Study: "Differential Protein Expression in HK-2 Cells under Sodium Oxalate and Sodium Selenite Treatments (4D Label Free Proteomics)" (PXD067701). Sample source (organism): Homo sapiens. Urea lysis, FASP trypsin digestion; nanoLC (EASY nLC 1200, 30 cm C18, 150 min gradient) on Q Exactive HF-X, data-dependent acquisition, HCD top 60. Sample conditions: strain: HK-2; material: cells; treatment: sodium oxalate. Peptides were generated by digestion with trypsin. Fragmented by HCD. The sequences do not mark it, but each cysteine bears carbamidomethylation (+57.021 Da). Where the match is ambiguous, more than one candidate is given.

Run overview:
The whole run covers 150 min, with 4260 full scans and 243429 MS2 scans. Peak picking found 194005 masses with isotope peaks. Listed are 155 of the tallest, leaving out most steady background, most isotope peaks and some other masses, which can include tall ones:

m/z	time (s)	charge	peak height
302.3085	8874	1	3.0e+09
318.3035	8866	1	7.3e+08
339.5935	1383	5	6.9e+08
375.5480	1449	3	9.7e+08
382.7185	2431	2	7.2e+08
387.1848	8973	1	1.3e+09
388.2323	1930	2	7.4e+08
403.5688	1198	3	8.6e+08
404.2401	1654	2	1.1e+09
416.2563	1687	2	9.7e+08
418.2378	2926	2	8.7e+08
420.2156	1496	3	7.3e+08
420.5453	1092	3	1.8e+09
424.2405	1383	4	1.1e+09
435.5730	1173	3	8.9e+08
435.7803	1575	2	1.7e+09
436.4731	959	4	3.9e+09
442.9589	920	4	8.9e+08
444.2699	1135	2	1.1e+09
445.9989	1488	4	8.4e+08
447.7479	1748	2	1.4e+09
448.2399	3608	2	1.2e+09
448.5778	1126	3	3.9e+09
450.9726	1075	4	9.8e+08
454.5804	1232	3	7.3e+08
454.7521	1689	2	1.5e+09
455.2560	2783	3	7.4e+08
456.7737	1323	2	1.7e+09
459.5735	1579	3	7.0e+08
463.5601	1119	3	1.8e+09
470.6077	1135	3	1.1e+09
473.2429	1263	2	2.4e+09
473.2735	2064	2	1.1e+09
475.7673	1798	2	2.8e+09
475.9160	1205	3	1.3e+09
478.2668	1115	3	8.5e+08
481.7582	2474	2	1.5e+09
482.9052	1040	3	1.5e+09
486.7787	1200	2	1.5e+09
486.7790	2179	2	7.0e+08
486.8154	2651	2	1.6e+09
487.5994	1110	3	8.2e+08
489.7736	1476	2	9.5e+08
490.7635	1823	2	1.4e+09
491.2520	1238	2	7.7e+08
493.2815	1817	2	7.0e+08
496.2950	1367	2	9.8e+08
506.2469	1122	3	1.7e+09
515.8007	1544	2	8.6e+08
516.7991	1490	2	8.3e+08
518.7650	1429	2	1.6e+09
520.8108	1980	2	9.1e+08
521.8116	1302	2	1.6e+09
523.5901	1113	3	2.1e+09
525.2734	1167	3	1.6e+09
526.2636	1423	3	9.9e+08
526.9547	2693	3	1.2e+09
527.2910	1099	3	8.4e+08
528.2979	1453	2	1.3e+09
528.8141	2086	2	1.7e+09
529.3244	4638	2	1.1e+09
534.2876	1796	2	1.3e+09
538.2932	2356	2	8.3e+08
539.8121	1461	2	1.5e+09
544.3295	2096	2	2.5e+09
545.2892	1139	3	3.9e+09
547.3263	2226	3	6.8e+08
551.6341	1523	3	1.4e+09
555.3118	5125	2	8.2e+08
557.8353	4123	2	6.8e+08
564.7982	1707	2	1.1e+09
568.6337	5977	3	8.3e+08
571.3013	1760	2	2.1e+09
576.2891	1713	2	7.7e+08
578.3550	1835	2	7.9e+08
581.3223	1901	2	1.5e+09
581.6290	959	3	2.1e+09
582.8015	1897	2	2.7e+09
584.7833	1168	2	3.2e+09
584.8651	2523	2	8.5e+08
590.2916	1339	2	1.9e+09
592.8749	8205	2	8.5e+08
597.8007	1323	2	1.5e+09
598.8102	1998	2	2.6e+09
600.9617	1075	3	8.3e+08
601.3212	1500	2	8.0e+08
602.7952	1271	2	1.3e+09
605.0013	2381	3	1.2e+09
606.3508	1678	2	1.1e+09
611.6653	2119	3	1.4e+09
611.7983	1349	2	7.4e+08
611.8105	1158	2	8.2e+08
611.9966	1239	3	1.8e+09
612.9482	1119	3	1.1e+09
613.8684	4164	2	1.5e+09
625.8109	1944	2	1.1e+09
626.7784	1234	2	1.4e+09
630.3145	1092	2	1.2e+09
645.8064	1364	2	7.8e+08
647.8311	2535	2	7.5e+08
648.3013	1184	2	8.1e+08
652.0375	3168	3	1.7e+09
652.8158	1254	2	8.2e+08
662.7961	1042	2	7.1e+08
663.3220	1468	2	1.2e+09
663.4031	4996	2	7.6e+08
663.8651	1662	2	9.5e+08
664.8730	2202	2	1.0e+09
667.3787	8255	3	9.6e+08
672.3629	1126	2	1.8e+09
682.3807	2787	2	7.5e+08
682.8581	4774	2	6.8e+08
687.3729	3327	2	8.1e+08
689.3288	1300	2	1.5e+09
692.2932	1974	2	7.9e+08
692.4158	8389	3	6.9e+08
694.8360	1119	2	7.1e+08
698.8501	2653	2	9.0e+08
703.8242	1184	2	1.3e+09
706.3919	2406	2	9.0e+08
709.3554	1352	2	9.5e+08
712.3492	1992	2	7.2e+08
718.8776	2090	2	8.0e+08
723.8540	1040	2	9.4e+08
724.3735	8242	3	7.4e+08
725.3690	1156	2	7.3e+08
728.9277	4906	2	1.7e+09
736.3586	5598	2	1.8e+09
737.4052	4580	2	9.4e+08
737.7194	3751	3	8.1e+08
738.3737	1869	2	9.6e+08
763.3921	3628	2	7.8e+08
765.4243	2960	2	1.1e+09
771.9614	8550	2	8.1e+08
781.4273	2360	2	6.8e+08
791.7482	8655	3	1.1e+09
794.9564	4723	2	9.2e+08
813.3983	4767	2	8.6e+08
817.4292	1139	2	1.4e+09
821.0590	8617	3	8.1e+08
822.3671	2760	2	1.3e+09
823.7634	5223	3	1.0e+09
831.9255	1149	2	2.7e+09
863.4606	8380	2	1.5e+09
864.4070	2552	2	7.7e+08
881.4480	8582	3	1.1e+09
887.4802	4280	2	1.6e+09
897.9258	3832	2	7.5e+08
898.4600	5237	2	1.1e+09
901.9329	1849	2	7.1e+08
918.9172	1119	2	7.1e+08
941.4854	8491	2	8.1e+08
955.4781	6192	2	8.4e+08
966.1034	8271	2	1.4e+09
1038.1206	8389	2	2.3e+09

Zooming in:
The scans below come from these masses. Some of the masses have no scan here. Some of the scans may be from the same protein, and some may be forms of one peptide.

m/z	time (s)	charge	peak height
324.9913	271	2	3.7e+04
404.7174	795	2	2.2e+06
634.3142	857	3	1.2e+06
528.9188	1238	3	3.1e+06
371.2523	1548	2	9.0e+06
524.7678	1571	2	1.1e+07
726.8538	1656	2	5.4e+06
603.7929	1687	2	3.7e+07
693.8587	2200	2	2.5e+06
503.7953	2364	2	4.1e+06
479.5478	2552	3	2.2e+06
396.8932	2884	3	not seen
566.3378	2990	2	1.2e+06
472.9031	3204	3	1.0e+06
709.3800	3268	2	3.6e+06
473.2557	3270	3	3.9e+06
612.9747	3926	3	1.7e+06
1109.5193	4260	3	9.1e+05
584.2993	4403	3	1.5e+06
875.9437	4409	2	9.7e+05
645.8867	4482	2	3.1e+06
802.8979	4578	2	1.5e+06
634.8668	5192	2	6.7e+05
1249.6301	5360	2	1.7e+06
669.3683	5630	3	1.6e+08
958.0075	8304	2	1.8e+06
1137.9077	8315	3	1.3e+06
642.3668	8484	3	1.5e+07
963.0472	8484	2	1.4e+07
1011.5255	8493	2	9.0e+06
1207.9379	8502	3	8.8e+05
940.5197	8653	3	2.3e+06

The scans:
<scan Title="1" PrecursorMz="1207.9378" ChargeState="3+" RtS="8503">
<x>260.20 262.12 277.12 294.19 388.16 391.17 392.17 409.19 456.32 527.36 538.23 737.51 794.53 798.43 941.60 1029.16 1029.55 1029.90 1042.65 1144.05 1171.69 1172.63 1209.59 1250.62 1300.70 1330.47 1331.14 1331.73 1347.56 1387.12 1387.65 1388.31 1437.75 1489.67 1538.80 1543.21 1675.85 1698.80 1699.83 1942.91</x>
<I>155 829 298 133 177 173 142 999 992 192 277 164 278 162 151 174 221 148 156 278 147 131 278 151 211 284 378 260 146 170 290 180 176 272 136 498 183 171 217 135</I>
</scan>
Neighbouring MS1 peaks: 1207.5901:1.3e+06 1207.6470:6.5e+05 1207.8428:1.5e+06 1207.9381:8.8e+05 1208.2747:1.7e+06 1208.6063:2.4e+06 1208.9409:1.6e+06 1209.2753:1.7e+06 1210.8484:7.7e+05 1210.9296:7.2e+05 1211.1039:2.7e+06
Peaks accounted for: y2 +IK at 260.20; y4 +PV at 456.32; y5 +A at 527.36; y7 +PL at 737.51; y8 +G at 794.53; y9 +F at 941.60; y10 +T at 1042.65; y11 +E at 1171.69; y12 +E at 1300.70; y13 +H at 1437.75; y14 +T at 1538.80; y20 2+ at 1144.05; y22 2+ +NV at 1250.62; b2 +NF at 262.12; b3 +F at 409.19; b4 +E at 538.23; b3-H2O at 391.17; b3-NH3 at 392.17; int. FE at 277.12
Best candidate: NFFEPTLLCNVTQDMLCTHEETFGPLAPVIK, probability 0.99
Protein: Succinate-semialdehyde dehydrogenase, mitochondrial (ALDH5A1, P51649)

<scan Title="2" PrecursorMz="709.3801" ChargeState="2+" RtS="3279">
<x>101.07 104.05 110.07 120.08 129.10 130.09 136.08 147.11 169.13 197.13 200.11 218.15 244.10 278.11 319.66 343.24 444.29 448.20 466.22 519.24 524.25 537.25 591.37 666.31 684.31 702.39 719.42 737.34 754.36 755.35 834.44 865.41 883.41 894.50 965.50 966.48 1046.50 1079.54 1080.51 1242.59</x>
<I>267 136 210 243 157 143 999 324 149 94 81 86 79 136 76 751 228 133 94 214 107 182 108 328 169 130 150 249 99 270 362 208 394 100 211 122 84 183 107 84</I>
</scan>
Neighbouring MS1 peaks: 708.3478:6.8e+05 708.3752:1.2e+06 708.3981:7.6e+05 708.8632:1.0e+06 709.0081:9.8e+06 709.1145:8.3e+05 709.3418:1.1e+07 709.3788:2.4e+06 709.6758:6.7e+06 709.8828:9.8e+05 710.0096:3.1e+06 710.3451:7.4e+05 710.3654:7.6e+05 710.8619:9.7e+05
Peaks accounted for: y1 +K at 147.11; y2 +A at 218.15; y8 at 894.50; b5 at 524.25; y1-H2O at 129.10; y1-NH3 at 130.09; imm H at 110.07; imm F at 120.08
Best candidate: DASHLLVFTTDAK, probability 0.45
Protein: Integrin beta-3 (ITGB3, P05106), if the peptide is right

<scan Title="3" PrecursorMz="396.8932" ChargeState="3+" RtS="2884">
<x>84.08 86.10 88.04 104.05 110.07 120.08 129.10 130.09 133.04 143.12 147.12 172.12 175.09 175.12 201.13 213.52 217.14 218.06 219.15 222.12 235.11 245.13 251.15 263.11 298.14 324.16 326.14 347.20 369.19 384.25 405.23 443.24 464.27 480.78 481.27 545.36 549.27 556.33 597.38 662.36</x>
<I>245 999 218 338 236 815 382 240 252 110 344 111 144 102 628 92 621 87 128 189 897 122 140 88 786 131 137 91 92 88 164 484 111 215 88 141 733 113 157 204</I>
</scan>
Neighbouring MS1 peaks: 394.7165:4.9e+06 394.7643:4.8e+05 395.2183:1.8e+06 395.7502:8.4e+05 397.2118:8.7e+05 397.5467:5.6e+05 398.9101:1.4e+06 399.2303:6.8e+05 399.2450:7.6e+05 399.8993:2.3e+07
Peaks accounted for: y1 +R at 175.12; y5 at 443.24; y5 2+ at 222.12; y6 +L at 556.33; y7 2+ +H at 347.20; y10 2+ +PGL at 480.78; a1 at 88.04; a2 at 201.13; int. PGLH at 405.23; imm L/I at 86.10; imm H at 110.07
Best candidate: DIPGLHLPGGGR, probability 0.85
Protein: Golgi-specific brefeldin A-resistance guanine nucleotide exchange factor 1 (GBF1, Q92538)

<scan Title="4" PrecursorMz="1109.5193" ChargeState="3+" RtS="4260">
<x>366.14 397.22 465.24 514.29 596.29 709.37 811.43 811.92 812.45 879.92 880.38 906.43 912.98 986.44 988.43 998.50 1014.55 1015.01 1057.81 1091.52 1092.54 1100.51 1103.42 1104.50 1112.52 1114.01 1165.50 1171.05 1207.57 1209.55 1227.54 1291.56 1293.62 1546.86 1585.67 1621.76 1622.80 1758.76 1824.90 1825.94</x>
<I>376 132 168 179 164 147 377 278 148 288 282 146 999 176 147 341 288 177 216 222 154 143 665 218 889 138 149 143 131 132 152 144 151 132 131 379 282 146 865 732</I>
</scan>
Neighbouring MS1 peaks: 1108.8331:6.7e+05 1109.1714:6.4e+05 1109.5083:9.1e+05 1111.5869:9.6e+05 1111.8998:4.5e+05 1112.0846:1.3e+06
Peaks accounted for: y8 at 998.50; y14 at 1758.76; y19 2+ at 1112.52; y21 2+ +DD at 1227.54; b10 at 988.43
Best candidate: GVSADDEAKDDPGVLVHSCNFDHGLCGWIR, probability 0.60
Protein: Nephronectin (NPNT, Q6UXI9), if the peptide is right

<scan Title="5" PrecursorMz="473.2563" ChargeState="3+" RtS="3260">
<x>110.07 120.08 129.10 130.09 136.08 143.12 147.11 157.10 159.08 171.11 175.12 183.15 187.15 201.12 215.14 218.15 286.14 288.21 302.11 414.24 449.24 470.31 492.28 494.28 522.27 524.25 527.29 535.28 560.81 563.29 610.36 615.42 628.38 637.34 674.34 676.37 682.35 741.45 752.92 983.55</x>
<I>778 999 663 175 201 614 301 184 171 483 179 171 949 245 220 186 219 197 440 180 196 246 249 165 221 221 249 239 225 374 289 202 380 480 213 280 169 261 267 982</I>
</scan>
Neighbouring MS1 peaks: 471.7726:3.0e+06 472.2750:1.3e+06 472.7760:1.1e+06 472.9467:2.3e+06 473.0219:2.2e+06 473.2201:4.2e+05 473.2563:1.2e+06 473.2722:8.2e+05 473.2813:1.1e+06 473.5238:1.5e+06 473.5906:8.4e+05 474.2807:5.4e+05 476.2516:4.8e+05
Peaks accounted for: y1 +K at 147.11; y2 +A at 218.15; y5 +TTD at 535.28; y6 +F at 682.35; b5 at 524.25; b6 +L at 637.34; y1-H2O at 129.10; y1-NH3 at 130.09; y2-NH3 at 201.12; a2 at 159.08; int. VFTT at 449.24; imm H at 110.07; imm F at 120.08
Best candidate: DASHLLVFTTDAK, probability 0.99
Protein: Integrin beta-3 (ITGB3, P05106)

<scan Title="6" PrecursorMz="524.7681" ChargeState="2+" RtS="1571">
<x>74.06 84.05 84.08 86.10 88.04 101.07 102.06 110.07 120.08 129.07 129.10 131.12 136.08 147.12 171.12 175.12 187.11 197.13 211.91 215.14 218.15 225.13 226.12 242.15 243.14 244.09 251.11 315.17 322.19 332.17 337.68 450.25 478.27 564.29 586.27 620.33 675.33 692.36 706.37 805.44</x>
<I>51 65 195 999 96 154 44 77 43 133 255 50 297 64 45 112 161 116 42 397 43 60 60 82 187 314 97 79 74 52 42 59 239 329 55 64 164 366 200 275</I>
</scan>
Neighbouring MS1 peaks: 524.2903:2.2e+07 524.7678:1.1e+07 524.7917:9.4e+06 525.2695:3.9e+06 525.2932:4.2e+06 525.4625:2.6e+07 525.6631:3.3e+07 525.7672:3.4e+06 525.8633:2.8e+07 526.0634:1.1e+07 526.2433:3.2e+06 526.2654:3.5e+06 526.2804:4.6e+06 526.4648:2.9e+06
Peaks accounted for: y1 +K at 147.12; y2 +A at 218.15; y4 +PY at 478.27; y6 +PM at 706.37; y7 +V at 805.44; b2 +GA at 129.07; b3 +D at 244.09; y1-H2O at 129.10; a2 at 101.07; int. PYA at 332.17; imm K-NH3 at 84.08; imm D at 88.04; imm Y at 136.08
Best candidate: GADVPMPYAK, probability 0.99
Protein: Pyruvate dehydrogenase E1 component subunit beta, mitochondrial (PDHB, P11177)

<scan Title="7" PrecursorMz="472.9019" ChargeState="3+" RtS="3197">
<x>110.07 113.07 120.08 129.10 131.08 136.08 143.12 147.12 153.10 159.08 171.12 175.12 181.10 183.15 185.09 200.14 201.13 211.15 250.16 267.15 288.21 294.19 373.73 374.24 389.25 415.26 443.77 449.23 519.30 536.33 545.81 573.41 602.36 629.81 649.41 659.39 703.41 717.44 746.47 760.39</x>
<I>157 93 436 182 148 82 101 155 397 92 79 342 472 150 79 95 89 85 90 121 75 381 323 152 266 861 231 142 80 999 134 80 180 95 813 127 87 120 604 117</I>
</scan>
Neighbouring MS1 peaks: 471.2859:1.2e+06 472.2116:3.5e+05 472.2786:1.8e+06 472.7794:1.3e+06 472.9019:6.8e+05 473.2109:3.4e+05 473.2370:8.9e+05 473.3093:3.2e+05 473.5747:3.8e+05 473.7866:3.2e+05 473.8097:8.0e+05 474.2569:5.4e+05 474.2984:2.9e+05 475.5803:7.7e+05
Peaks accounted for: y1 +R at 175.12; y6 at 760.39; y7 2+ +H at 449.23; y10 2+ +FDV at 629.81; b2 +GT at 159.08; a2 at 131.08; imm H at 110.07; imm F at 120.08
Best candidate: GTFDVHLDLEDR, probability 0.45
Protein: Serine palmitoyltransferase 1 (SPTLC1, O15269), if the peptide is right

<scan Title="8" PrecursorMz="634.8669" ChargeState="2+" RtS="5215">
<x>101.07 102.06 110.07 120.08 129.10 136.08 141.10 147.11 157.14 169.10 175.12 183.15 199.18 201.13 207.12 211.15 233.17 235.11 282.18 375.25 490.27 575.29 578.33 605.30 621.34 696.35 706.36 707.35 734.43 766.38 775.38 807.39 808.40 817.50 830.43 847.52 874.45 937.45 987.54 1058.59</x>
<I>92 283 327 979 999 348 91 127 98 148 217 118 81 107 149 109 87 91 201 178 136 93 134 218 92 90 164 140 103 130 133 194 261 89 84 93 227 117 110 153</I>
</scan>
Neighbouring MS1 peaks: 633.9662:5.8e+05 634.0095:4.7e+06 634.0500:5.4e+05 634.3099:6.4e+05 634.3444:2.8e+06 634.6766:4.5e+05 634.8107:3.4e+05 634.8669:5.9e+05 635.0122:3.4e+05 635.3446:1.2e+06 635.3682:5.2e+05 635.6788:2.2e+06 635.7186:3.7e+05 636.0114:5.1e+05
Peaks accounted for: y1 +K at 147.11; y7 at 775.38; y8 +V at 874.45; y9 +I at 987.54; y10 +A at 1058.59; y11 2+ +P at 578.33; b2 +LP at 211.15; b3 +A at 282.18; y1-H2O at 129.10; y2-NH3 at 201.13; a2 at 183.15; imm E at 102.06
Best candidate: LPAIVELAEDAK, probability 0.99
Protein: Serine/threonine-protein phosphatase 2A 65 kDa regulatory subunit A alpha isoform (PPP2R1A, P30153) (or a close relative)

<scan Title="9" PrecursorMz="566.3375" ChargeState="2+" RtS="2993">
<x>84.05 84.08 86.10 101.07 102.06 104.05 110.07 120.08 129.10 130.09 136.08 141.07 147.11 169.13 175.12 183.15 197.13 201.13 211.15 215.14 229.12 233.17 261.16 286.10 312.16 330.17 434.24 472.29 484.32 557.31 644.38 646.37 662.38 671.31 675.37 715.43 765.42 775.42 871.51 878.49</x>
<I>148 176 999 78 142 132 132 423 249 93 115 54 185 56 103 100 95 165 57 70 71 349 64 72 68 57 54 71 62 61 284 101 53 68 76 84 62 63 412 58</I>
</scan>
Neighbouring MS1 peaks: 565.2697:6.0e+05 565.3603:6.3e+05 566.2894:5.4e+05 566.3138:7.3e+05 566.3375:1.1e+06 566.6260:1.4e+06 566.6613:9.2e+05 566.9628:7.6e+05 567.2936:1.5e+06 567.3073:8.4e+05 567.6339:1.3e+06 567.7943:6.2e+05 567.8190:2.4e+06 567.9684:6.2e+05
Peaks accounted for: y1 +R at 175.12; y4 +PTV at 472.29; y6 +TA at 644.38; y9 +GGI at 871.51; b2 +FI at 261.16; a2 at 233.17; int. TV at 201.13; imm L/I at 86.10; imm F at 120.08
Best candidate: FIGGITAPTVR, probability 0.55
Protein: Phosphatidylserine synthase 1 (PTDSS1, P48651), if the peptide is right

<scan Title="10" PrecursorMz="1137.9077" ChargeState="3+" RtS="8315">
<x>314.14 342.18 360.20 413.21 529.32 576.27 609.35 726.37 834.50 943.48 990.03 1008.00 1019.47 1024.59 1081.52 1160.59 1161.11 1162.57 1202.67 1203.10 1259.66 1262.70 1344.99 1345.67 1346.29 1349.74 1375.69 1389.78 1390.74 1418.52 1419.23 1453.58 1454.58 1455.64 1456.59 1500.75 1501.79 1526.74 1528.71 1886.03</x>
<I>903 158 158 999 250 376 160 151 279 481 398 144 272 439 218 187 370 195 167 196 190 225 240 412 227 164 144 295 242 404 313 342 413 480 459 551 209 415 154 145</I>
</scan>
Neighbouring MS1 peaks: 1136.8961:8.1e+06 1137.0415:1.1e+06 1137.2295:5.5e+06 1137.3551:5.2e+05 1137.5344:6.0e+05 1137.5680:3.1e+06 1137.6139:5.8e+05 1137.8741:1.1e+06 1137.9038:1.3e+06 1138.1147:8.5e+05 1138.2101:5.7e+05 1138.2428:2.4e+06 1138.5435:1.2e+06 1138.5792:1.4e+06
Peaks accounted for: y5 at 609.35; y7 +PK at 834.50; y12 at 1389.78; y16 2+ at 943.48; y17 2+ +E at 1008.00; y18 2+ +F at 1081.52; b3 +[+42.0106]-AAE at 314.14; b4 +V at 413.21; b5 +Y at 576.27; b13 at 1526.74
Best candidate: [+42.0106]-AAEVYFGDLELFEPFDHPEESIPKPVHTR, probability 0.90
Protein: Zinc finger CCHC domain-containing protein 8 (ZCCHC8, Q6NZY4)

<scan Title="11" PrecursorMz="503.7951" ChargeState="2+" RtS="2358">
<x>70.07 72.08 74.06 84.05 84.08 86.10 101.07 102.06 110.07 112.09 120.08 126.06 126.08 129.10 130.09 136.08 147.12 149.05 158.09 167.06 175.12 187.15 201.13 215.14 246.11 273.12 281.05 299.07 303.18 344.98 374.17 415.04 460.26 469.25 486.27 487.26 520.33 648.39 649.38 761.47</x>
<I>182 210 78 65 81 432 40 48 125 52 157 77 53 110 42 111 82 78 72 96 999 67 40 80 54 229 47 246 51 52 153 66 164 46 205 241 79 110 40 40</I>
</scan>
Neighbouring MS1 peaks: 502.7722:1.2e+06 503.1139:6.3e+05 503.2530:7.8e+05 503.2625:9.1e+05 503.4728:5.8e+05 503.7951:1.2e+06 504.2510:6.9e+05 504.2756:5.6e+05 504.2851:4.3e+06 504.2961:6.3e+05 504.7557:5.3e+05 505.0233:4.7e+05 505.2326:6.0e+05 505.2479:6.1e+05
Peaks accounted for: y1 +R at 175.12; y4 +VFV at 520.33; y5 +Q at 648.39; y6 +L at 761.47; b3 +SGT at 246.11; b5 +LQ at 487.26; y1-NH3 at 158.09; b5-H2O at 469.25; int. TL-CO at 187.15; int. TL at 215.14; imm V at 72.08; imm T at 74.06; imm Q-NH3 at 84.05; imm L/I at 86.10; imm Q at 101.07; imm R-NH3 at 112.09; imm F at 120.08
Best candidate: SGTLQVFVR, probability 0.95
Protein: Nephronectin (NPNT, Q6UXI9)

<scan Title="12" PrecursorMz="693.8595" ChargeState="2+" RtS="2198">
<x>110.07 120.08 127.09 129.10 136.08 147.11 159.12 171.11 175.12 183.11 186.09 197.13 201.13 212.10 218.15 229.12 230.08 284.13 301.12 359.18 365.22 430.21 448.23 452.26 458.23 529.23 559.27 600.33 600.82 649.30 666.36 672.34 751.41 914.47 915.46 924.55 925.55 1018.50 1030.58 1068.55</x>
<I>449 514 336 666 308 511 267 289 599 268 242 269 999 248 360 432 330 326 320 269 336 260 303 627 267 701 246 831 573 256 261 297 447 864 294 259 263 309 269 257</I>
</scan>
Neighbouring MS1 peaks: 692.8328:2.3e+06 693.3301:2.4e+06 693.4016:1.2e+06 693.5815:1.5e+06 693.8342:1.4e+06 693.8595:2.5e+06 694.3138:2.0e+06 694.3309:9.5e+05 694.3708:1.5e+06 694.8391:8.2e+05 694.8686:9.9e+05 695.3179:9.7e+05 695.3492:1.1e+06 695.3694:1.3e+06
Peaks accounted for: nothing assigned
Best candidate: unassigned

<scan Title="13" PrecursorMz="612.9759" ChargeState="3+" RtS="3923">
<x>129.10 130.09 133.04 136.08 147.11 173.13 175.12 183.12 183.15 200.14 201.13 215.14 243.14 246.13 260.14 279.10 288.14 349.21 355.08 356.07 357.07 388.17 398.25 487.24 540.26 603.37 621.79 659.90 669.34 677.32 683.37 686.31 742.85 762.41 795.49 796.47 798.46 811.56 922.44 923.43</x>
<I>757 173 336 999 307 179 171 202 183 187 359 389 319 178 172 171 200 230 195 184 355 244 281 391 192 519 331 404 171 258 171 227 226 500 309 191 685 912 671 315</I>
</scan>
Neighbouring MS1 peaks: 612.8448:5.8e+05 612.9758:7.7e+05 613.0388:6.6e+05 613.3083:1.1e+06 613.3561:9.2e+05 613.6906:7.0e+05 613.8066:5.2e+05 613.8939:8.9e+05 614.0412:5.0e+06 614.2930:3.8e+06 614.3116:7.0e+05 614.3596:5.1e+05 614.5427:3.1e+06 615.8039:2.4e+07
Peaks accounted for: y1 +K at 147.11; y3 +TT at 349.21; y7 at 762.41; y8 +C at 922.44; b3 +CIN at 388.17; b4 +V at 487.24; y1-H2O at 129.10; y1-NH3 at 130.09; b6-H2O at 669.34; a1 at 133.04; a2 at 246.13
Best candidate: CINVLSEVCGQDITTK, probability 0.90
Protein: Serine/threonine-protein phosphatase 2A 65 kDa regulatory subunit A alpha isoform (PPP2R1A, P30153)

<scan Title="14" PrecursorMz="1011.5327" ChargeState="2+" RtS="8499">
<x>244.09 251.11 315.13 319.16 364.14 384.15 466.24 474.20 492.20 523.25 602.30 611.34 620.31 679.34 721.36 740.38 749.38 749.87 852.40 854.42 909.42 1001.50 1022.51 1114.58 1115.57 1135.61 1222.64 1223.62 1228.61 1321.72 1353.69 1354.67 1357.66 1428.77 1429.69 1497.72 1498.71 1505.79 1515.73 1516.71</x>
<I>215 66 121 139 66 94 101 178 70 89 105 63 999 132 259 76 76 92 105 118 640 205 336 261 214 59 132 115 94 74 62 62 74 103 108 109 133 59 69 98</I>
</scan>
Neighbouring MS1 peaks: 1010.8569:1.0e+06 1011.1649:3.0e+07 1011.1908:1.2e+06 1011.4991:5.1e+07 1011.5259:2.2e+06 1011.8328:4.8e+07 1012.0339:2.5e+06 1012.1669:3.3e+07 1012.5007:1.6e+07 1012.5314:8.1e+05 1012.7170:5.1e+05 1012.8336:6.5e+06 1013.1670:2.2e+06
Peaks accounted for: y5 at 679.34; y11 at 1321.72; y13 +AI at 1505.79; b3 +ANE at 315.13
Best candidate: ANEAMAIDTLLISDELFR, probability 0.60
Protein: Protein pelota homolog (PELO, Q9BRX2), if the peptide is right
Probably mixed in: GVFHGIENFINEASYMSILGMTPGFGDK (3+), giving y3 at 319.16; y5 at 523.25; b7 at 740.38; b11 at 1228.61; b12 at 1357.66; b14 at 1515.73; y14 at 1516.71

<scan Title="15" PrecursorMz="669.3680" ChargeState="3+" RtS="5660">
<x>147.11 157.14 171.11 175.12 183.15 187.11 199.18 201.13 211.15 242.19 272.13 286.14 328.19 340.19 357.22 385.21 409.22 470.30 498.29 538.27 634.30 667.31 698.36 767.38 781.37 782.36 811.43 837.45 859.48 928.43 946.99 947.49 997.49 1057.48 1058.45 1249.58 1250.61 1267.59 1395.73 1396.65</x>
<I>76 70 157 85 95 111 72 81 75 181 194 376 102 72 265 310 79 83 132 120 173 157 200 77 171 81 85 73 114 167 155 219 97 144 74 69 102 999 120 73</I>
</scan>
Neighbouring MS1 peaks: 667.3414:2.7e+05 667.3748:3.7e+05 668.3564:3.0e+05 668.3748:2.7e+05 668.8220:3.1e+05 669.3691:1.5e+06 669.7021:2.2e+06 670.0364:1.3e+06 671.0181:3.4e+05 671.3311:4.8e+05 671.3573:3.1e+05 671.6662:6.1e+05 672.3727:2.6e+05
Peaks accounted for: y1 +R at 175.12; b2 +VA at 171.11; b8 at 781.37; b9 +M[+15.9949] at 928.43
Best candidate: VAGITDSHM[+15.9949]LSLPHLRSR, probability 0.60
Protein: Cytosolic carboxypeptidase 2 (AGBL2, Q5U5Z8), if the peptide is right

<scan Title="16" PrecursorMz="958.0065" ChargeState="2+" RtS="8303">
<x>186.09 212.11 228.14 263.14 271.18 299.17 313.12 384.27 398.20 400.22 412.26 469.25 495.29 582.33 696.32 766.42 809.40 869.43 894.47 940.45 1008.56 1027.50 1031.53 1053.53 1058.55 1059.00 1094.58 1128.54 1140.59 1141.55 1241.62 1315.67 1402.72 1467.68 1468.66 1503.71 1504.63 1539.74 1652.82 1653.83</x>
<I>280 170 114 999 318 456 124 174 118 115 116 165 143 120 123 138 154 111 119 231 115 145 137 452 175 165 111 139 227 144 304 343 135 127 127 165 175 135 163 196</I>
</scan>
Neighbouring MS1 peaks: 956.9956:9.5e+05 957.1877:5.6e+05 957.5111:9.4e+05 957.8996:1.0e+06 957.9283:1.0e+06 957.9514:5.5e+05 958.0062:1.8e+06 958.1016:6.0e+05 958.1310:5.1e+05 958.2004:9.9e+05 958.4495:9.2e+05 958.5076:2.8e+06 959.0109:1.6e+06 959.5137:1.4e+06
Peaks accounted for: y2 +PF at 263.14; y12 at 1315.67; y13 +S at 1402.72; y14 +T at 1503.71; b3 +GGA at 186.09; b4 +L at 299.17; b5 +L at 412.26; b6-H2O at 495.29; b7-H2O at 582.33; b9-H2O at 766.42; b13-H2O at 1140.59; a4 at 271.18; a5 at 384.27; int. GPG at 212.11
Best candidate: GGALLTSPSGPGYHIMLPF, probability 0.90
Protein: Erlin-1 (ERLIN1, O75477)

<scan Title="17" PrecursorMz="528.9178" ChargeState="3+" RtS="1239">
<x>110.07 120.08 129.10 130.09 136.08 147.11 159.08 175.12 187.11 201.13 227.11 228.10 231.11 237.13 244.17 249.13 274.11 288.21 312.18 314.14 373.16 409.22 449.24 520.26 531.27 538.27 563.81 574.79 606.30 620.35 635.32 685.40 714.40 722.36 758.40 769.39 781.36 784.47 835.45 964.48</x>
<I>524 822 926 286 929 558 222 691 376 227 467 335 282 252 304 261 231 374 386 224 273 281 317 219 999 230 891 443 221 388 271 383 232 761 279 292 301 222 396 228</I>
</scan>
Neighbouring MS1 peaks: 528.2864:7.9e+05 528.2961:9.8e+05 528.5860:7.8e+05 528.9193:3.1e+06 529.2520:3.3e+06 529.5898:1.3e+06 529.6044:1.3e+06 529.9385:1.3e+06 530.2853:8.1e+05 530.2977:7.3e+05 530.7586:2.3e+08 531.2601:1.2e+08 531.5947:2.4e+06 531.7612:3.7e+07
Peaks accounted for: y1 +R at 175.12; y2 +H at 312.18; y3 +H at 449.24; y4 +W at 635.32; y5 +S at 722.36; y6 +I at 835.45; y7 +E at 964.48; y8 2+ +P at 531.27; y9 2+ +S at 574.79; b3 +DGT at 274.11; y6-H2O 2+ at 409.22; imm H at 110.07; imm Y at 136.08
Best candidate: DGTYSPEISWHHR, probability 0.99
Protein: Phosphatidylserine synthase 1 (PTDSS1, P48651)

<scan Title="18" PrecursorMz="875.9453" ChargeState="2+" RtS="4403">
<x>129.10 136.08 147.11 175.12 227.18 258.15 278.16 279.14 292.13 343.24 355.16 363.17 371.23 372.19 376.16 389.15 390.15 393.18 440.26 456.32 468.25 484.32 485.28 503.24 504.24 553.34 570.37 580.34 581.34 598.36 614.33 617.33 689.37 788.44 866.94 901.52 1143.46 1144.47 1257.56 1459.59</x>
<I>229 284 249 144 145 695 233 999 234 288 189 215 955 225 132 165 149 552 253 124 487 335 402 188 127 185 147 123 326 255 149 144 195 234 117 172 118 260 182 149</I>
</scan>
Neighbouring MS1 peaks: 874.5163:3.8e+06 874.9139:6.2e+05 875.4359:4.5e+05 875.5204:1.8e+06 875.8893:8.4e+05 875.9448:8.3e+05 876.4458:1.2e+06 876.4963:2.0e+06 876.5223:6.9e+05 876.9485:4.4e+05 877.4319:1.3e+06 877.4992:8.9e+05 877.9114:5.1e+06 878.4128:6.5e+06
Peaks accounted for: y1 +K at 147.11; y2 +M at 278.16; y1-H2O at 129.10
Best candidate: IRPMDMETIEASVMK, probability 0.40
Protein: Pyruvate dehydrogenase E1 component subunit beta, mitochondrial (PDHB, P11177), if the peptide is right

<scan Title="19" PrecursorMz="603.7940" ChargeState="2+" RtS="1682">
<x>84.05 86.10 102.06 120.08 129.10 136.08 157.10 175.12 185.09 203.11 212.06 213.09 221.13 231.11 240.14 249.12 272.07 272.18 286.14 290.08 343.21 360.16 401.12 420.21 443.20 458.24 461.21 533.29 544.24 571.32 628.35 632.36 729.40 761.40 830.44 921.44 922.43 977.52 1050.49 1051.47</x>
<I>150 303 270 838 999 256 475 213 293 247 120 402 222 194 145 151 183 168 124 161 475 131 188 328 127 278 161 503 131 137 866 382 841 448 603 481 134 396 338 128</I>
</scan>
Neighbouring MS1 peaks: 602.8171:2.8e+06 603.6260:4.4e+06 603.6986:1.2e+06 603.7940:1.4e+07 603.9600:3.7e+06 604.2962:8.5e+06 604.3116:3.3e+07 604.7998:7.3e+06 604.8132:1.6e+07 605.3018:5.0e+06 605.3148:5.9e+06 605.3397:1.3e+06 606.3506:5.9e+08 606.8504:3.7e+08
Peaks accounted for: y1 +R at 175.12; y3 +NM at 420.21; y4 +I at 533.29; y5 +V at 632.36; y6 +E at 761.40; y7 +C at 921.44; y8 +E at 1050.49; b2 +GV at 157.10; b3 +E at 286.14; a2 at 129.10; imm E-H2O at 84.05; imm L/I at 86.10; imm E at 102.06
Best candidate: GVECEVINMR, probability 0.99
Protein: Pyruvate dehydrogenase E1 component subunit beta, mitochondrial (PDHB, P11177)

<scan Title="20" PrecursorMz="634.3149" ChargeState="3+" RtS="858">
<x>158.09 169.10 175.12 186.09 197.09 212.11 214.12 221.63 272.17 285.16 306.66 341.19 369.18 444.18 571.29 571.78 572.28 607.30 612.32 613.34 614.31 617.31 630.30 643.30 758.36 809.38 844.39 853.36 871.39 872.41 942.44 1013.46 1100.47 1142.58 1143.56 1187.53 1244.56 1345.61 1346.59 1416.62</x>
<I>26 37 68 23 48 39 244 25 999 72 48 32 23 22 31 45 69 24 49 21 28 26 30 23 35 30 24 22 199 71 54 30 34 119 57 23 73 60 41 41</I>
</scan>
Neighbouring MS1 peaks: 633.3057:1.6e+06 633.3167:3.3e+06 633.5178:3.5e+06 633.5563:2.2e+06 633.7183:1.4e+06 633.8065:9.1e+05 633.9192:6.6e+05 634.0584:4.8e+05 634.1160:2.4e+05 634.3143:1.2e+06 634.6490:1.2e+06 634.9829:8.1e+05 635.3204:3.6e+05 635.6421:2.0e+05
Peaks accounted for: y1 +R at 175.12; y2 +P at 272.17; y5 +PSD at 571.29; y11 2+ at 571.78; y12 2+ +A at 607.30; y16 2+ at 758.36; y18 2+ +AT at 844.39; b2 +VN at 214.12; b3 +A at 285.16; b7 at 617.31; y1-NH3 at 158.09; y6-H2O 2+ at 341.19; b2-NH3 at 197.09; b4-NH3 at 369.18; int. AP at 169.10; int. NA at 186.09; int. PGSSD at 444.18; int. PGSSDK at 572.28
Best candidate: VNATGSSAAPGSSDKPSDPR, probability 0.90
Protein: Zinc finger CCCH domain-containing protein 4 (ZC3H4, Q9UPT8)

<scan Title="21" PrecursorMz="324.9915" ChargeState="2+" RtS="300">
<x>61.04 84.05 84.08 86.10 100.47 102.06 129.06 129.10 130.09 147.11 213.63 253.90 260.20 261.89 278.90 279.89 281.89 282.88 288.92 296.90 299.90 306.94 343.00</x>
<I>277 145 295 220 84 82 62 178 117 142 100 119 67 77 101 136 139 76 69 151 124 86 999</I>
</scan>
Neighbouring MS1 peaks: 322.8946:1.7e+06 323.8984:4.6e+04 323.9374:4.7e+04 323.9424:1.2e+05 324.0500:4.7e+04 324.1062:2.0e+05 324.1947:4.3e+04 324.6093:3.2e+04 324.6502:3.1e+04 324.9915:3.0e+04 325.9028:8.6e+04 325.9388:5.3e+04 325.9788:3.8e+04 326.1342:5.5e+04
Peaks accounted for: nothing assigned
Best candidate: unknown

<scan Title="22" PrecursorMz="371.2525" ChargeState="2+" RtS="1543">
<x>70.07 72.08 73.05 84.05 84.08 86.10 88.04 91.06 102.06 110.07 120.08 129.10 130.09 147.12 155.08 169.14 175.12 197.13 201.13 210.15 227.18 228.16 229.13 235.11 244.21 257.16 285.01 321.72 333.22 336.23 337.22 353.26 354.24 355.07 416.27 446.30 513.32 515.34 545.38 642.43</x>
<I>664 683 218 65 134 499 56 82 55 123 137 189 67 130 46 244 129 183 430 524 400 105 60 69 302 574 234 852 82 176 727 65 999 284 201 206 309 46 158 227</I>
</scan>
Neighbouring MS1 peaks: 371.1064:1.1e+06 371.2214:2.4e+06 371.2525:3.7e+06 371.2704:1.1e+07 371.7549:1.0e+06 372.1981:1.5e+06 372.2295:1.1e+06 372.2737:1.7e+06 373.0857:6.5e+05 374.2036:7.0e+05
Peaks accounted for: y1 +K at 147.12; y3 +SV at 333.22; y4 +I at 446.30; y5 +V at 545.38; y6 +P at 642.43; y6 2+ at 321.72; b2 +VP at 197.13; y1-H2O at 129.10; y1-NH3 at 130.09; a2 at 169.14; imm P at 70.07; imm V at 72.08; imm K-NH3 at 84.08; imm L/I at 86.10
Best candidate: VPVISVK, probability 0.98
Protein: Scaffold attachment factor B1 (SAFB, Q15424)

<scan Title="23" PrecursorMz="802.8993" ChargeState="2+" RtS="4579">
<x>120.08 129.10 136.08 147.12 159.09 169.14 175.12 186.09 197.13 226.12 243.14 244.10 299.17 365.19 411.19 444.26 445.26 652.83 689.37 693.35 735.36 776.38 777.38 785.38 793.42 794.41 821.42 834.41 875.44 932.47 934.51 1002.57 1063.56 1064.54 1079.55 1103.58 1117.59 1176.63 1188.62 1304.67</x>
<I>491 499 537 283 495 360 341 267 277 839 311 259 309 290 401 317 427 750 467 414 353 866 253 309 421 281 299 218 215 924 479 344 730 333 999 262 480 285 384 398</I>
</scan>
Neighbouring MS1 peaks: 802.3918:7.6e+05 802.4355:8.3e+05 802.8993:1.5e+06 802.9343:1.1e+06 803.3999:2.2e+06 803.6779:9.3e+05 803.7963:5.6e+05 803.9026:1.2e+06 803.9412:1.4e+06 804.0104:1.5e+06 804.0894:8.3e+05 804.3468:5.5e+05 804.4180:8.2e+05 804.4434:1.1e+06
Peaks accounted for: y1 +R at 175.12; y7 at 776.38; y8 +V at 875.44; y9 +G at 932.47; y10 +F at 1079.55; y12 +PQ at 1304.67; y12 2+ at 652.83; imm F at 120.08; imm W at 159.09
Best candidate: GGWPQFGVGAEICAR, probability 0.90
Protein: Pyruvate dehydrogenase E1 component subunit beta, mitochondrial (PDHB, P11177)

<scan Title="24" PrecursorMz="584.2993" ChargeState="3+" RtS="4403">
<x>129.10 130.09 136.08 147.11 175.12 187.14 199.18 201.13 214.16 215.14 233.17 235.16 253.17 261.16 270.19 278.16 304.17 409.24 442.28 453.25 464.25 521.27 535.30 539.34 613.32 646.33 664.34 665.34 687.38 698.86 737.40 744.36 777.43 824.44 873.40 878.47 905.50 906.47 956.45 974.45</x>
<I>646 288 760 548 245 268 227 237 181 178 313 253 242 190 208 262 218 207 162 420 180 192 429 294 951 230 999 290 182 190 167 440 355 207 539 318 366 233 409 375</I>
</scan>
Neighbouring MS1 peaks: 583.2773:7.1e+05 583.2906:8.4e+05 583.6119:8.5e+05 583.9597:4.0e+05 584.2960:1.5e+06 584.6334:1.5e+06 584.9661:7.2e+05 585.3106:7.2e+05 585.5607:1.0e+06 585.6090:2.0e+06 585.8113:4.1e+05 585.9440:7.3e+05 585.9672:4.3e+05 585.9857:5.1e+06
Peaks accounted for: y1 +K at 147.11; y2 +M at 278.16; y4 +SV at 464.25; y5 +A at 535.30; y6 +E at 664.34; y7 +I at 777.43; y8 +T at 878.47; b5 at 613.32; b6 +M at 744.36; b7 +E at 873.40; b8 +T at 974.45; y1-H2O at 129.10; y1-NH3 at 130.09; y6-H2O at 646.33
Best candidate: IRPMDMETIEASVMK, probability 0.99
Protein: Pyruvate dehydrogenase E1 component subunit beta, mitochondrial (PDHB, P11177)

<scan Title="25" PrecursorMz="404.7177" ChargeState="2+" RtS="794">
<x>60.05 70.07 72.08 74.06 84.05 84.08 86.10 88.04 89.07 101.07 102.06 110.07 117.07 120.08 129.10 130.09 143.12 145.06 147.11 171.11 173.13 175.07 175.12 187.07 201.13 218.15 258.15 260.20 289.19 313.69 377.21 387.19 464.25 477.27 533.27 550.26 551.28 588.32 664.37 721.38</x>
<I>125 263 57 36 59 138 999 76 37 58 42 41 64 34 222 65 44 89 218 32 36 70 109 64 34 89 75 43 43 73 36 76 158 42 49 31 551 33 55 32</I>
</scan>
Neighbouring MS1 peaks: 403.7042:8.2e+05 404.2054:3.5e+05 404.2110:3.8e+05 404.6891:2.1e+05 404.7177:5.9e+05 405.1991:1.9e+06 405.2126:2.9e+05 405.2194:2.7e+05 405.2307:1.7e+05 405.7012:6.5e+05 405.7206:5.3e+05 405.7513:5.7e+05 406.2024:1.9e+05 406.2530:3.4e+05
Peaks accounted for: y1 +R at 175.12; y3 +TT at 377.21; y4 +S at 464.25; y5 +S at 551.28; y6 +L at 664.37; y7 +G at 721.38; b2 +SG at 145.06; b3 +L at 258.15; y5-H2O at 533.27; a1 at 60.05; a2 at 117.07; int. GL-CO at 143.12; int. GL at 171.11; int. LS-CO at 173.13; int. SS at 175.07; int. LS at 201.13; imm T at 74.06; imm L/I at 86.10
Best candidate: SGLSSTTR, probability 0.99
Protein: Scaffold attachment factor B1 (SAFB, Q15424) (or a close relative)

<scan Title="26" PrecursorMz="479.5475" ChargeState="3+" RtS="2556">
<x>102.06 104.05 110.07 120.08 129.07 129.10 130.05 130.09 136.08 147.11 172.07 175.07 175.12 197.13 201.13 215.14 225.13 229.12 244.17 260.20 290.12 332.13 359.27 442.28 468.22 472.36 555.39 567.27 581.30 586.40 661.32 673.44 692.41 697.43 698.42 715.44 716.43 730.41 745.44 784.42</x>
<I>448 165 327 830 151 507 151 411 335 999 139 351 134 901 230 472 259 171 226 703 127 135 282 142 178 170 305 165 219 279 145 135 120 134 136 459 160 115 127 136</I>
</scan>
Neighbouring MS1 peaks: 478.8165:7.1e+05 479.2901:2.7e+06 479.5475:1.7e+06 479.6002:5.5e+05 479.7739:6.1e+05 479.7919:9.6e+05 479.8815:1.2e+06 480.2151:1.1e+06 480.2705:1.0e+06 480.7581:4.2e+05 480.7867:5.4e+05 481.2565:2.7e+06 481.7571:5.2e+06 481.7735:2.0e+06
Peaks accounted for: y1 +K at 147.11; y2 +P at 244.17; y5 +WCA at 661.32; y1-H2O at 129.10; y1-NH3 at 130.09; a2 at 175.07; int. TGM at 290.12; imm M at 104.05; imm H at 110.07; imm F at 120.08
Best candidate: DSTGMFHWCAPK, probability 0.50
Protein: Calcium-activated potassium channel subunit alpha-1 (KCNMA1, Q12791), if the peptide is right

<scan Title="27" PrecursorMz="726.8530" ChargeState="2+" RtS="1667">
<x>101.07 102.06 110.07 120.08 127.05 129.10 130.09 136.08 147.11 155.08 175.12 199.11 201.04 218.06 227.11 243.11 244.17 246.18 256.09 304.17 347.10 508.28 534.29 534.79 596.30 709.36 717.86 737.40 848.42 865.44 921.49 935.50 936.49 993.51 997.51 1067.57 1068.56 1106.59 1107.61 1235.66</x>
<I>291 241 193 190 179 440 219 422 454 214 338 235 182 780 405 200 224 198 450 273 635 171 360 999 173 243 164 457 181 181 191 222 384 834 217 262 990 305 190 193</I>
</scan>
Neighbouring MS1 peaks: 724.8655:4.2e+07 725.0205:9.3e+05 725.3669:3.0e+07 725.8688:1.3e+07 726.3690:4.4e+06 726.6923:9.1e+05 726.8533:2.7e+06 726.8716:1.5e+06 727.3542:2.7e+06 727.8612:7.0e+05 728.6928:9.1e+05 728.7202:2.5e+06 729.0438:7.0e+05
Peaks accounted for: y1 +K at 147.11; y2 +V at 246.18; y4 +FD at 508.28; y6 +TQ at 737.40; y7 +Q at 865.44; y8 +A at 936.49; y9 +G at 993.51; y10 +L at 1106.59; y11 +E at 1235.66; b2 +GC at 218.06; b3 +E at 347.10; y1-H2O at 129.10; y1-NH3 at 130.09; y7-NH3 at 848.42; p-H2O 2+ at 717.86; imm Q at 101.07; imm E at 102.06; imm F at 120.08
Best candidate: GCELGAQTQFDVK, probability 0.99
Protein: Eukaryotic translation initiation factor 5 (EIF5, P55010)

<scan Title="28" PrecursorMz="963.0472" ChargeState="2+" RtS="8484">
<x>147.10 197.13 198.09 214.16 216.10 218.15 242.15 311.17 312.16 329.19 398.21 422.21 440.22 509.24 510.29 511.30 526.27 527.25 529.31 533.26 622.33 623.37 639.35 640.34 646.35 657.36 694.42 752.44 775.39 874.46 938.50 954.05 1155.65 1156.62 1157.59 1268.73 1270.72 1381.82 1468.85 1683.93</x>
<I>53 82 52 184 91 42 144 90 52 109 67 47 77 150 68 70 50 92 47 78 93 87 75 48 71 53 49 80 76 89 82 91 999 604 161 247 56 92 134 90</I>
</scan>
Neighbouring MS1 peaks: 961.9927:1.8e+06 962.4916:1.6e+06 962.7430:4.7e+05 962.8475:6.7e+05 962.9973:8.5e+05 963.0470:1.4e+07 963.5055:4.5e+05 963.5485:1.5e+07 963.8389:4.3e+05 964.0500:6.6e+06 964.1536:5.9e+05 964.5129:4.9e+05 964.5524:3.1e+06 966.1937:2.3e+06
Peaks accounted for: y2 +AK at 218.15; y5 +AED at 533.26; y6 +L at 646.35; y7 +E at 775.39; y8 +V at 874.46; y11 +PAI at 1155.65; y12 +L at 1268.73; y13 +L at 1381.82; y14 +S at 1468.85; y16 +SQ at 1683.93; b2 +QL at 242.15; b3 +S at 329.19; b6 +QSL at 657.36; b3-H2O at 311.17; b3-NH3 at 312.16; b4-NH3 at 440.22; b5-H2O at 526.27; b5-NH3 at 527.25; b6-H2O at 639.35; b6-NH3 at 640.34; b7-H2O at 752.44; a2 at 214.16; p-H2O 2+ at 954.05; int. SQ-H2O at 198.09; int. SQ at 216.10
Best candidate: QLSQSLLPAIVELAEDAK, probability 0.99
Protein: Serine/threonine-protein phosphatase 2A 65 kDa regulatory subunit A alpha isoform (PPP2R1A, P30153) (or a close relative)

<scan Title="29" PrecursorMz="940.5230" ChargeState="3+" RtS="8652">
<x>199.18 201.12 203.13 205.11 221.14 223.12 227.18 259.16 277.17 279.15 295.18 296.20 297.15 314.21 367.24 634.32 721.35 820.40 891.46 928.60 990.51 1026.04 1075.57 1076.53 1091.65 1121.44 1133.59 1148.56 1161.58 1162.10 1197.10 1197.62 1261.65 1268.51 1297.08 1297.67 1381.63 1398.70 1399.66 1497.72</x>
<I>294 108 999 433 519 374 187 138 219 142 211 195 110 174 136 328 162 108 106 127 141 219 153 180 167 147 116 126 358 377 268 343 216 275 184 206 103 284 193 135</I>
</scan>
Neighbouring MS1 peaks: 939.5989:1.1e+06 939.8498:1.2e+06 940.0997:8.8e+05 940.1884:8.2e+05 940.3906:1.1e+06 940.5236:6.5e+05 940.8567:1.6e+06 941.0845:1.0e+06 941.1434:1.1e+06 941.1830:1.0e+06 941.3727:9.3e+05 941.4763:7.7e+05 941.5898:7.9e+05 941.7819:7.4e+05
Peaks accounted for: y7 at 820.40; y10 +EQA at 1148.56; y12 +HL at 1398.70; y13 +V at 1497.72; y17 2+ at 990.51; y18 2+ +A at 1026.04; y19 2+ +V at 1075.57; y21 2+ +GD at 1161.58; y22 2+ +A at 1197.10; b2 +LL at 227.18; b3 +S at 314.21; y12-NH3 at 1381.63; b3-H2O at 296.20; a2 at 199.18
Best candidate: LLSLAGDVALQQLVHLEQAVSGELCR, probability 0.90
Protein: Condensin complex subunit 1 (NCAPD2, Q15021)

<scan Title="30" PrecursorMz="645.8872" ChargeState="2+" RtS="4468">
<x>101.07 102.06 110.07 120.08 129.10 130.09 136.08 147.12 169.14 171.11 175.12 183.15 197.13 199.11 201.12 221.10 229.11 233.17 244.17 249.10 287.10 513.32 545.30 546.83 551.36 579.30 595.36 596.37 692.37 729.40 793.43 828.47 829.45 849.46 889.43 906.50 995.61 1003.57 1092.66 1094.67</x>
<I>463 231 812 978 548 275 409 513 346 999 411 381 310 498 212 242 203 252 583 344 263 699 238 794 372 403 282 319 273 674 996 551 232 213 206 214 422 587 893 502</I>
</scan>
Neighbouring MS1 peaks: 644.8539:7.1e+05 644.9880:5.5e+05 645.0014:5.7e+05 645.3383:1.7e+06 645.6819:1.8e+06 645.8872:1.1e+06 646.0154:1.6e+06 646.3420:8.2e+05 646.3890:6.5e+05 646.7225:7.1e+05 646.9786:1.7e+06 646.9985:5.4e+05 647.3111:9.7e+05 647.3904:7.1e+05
Peaks accounted for: y1 +K at 147.12; y2 +P at 244.17; y5 +PPL at 551.36; y9 at 995.61; y10 +P at 1092.66; y10 2+ at 546.83; y11 2+ +P at 595.36; b2 +TP at 199.11; y1-H2O at 129.10; y1-NH3 at 130.09; a2 at 171.11; imm F at 120.08
Best candidate: TPPPVFTPPLPK, probability 0.99
Protein: Zinc finger CCHC domain-containing protein 8 (ZCCHC8, Q6NZY4)

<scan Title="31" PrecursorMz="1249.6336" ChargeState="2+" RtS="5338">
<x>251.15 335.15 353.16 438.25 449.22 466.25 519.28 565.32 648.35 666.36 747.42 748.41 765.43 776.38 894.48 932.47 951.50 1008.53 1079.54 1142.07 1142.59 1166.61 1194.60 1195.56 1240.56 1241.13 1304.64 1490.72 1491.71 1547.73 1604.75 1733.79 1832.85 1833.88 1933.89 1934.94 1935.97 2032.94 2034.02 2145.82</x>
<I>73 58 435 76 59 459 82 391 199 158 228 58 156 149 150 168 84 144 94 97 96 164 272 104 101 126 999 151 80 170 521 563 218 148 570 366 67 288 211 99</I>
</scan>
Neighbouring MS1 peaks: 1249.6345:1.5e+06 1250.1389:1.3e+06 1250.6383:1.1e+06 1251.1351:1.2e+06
Compared with scan 23, this peptide measures about 893.47 Da heavier. The peaks in common include that scan's y7, y9 and y10.
Peaks accounted for: y4 at 519.28; y7 +GAE at 776.38; y9 +GV at 932.47; y10 +F at 1079.54; y12 +PQ at 1304.64; y13 +W at 1490.72; y14 +G at 1547.73; y15 +G at 1604.75; y16 +E at 1733.79; y17 +V at 1832.85; y18 +T at 1933.89; y21 2+ +HLV at 1142.07; b3 +TNH at 353.16; b4 +L at 466.25; b5 +V at 565.32; b6 +T at 666.36; b7 +V at 765.43; b8 +E at 894.48; b9 +G at 951.50; b10 +G at 1008.53; b11 +W at 1194.60; b3-H2O at 335.15; b4-NH3 at 449.22; b6-H2O at 648.35; b7-H2O at 747.42; b7-NH3 at 748.41; b18-NH3 at 1833.88; a4 at 438.25; a11 at 1166.61; p-NH3 2+ at 1241.13; int. HL at 251.15
Best candidate: TNHLVTVEGGWPQFGVGAEICAR, probability 0.99
Protein: Pyruvate dehydrogenase E1 component subunit beta, mitochondrial (PDHB, P11177)

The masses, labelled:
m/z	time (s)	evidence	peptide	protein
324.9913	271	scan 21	unknown	-
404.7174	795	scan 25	SGLSSTTR	SAFB (or a close relative)
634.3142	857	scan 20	VNATGSSAAPGSSDKPSDPR	ZC3H4
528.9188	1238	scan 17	DGTYSPEISWHHR	PTDSS1
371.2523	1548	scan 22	VPVISVK	SAFB
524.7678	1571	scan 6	GADVPMPYAK	PDHB
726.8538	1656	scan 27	GCELGAQTQFDVK	EIF5
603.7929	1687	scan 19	GVECEVINMR	PDHB
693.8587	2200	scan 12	unknown	-
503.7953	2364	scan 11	SGTLQVFVR	NPNT
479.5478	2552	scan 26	DSTGMFHWCAPK (uncertain)	KCNMA1, if the peptide is right
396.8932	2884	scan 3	DIPGLHLPGGGR	GBF1
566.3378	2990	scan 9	FIGGITAPTVR (uncertain)	PTDSS1, if the peptide is right
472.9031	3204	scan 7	GTFDVHLDLEDR (only a guess)	SPTLC1, if the peptide is right
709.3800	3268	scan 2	DASHLLVFTTDAK (only a guess)	ITGB3, if the peptide is right
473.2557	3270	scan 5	DASHLLVFTTDAK	ITGB3
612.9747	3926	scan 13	CINVLSEVCGQDITTK	PPP2R1A
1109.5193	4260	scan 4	GVSADDEAKDDPGVLVHSCNFDHGLCGWIR (uncertain)	NPNT, if the peptide is right
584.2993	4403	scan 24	IRPMDMETIEASVMK	PDHB
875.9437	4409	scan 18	IRPMDMETIEASVMK (only a guess)	PDHB, if the peptide is right
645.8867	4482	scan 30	TPPPVFTPPLPK	ZCCHC8
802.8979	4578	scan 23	GGWPQFGVGAEICAR	PDHB
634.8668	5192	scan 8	LPAIVELAEDAK	PPP2R1A (or a close relative)
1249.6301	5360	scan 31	TNHLVTVEGGWPQFGVGAEICAR	PDHB
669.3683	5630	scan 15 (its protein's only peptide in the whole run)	VAGITDSHM[+15.9949]LSLPHLRSR (uncertain)	AGBL2, if the peptide is right (rests on one peptide)
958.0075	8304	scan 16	GGALLTSPSGPGYHIMLPF	ERLIN1
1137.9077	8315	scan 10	[+42.0106]-AAEVYFGDLELFEPFDHPEESIPKPVHTR	ZCCHC8
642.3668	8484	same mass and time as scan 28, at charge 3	QLSQSLLPAIVELAEDAK	PPP2R1A (or a close relative)
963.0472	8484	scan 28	QLSQSLLPAIVELAEDAK	PPP2R1A (or a close relative)
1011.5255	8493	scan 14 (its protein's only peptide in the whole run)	ANEAMAIDTLLISDELFR (uncertain)	PELO, if the peptide is right (rests on one peptide)
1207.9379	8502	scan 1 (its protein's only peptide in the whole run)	NFFEPTLLCNVTQDMLCTHEETFGPLAPVIK	ALDH5A1 (rests on one peptide)
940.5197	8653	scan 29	LLSLAGDVALQQLVHLEQAVSGELCR	NCAPD2

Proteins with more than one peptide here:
- Scans 6, 19, 23, 24 and 31: 5 peptides of Pyruvate dehydrogenase E1 component subunit beta, mitochondrial (PDHB, P11177). These scans cover residues 260-269, 271-308 and 327-336 of its 359 residues. Scan 18 may belong here too.
- Scans 8, 13 and 28: 3 peptides of Serine/threonine-protein phosphatase 2A 65 kDa regulatory subunit A alpha isoform (PPP2R1A, P30153). These scans cover residues 399-416 and 504-519 of its 589 residues. 2 of the peptides could also come from a close relative.
- Scans 10 and 30: 2 peptides of Zinc finger CCHC domain-containing protein 8 (ZCCHC8, Q6NZY4). These scans cover residues 2-30 and 479-490 of its 707 residues.
- Scans 22 and 25: 2 peptides of Scaffold attachment factor B1 (SAFB, Q15424). These scans cover residues 411-418 and 572-578 of its 915 residues. 1 of the peptides could also come from a close relative.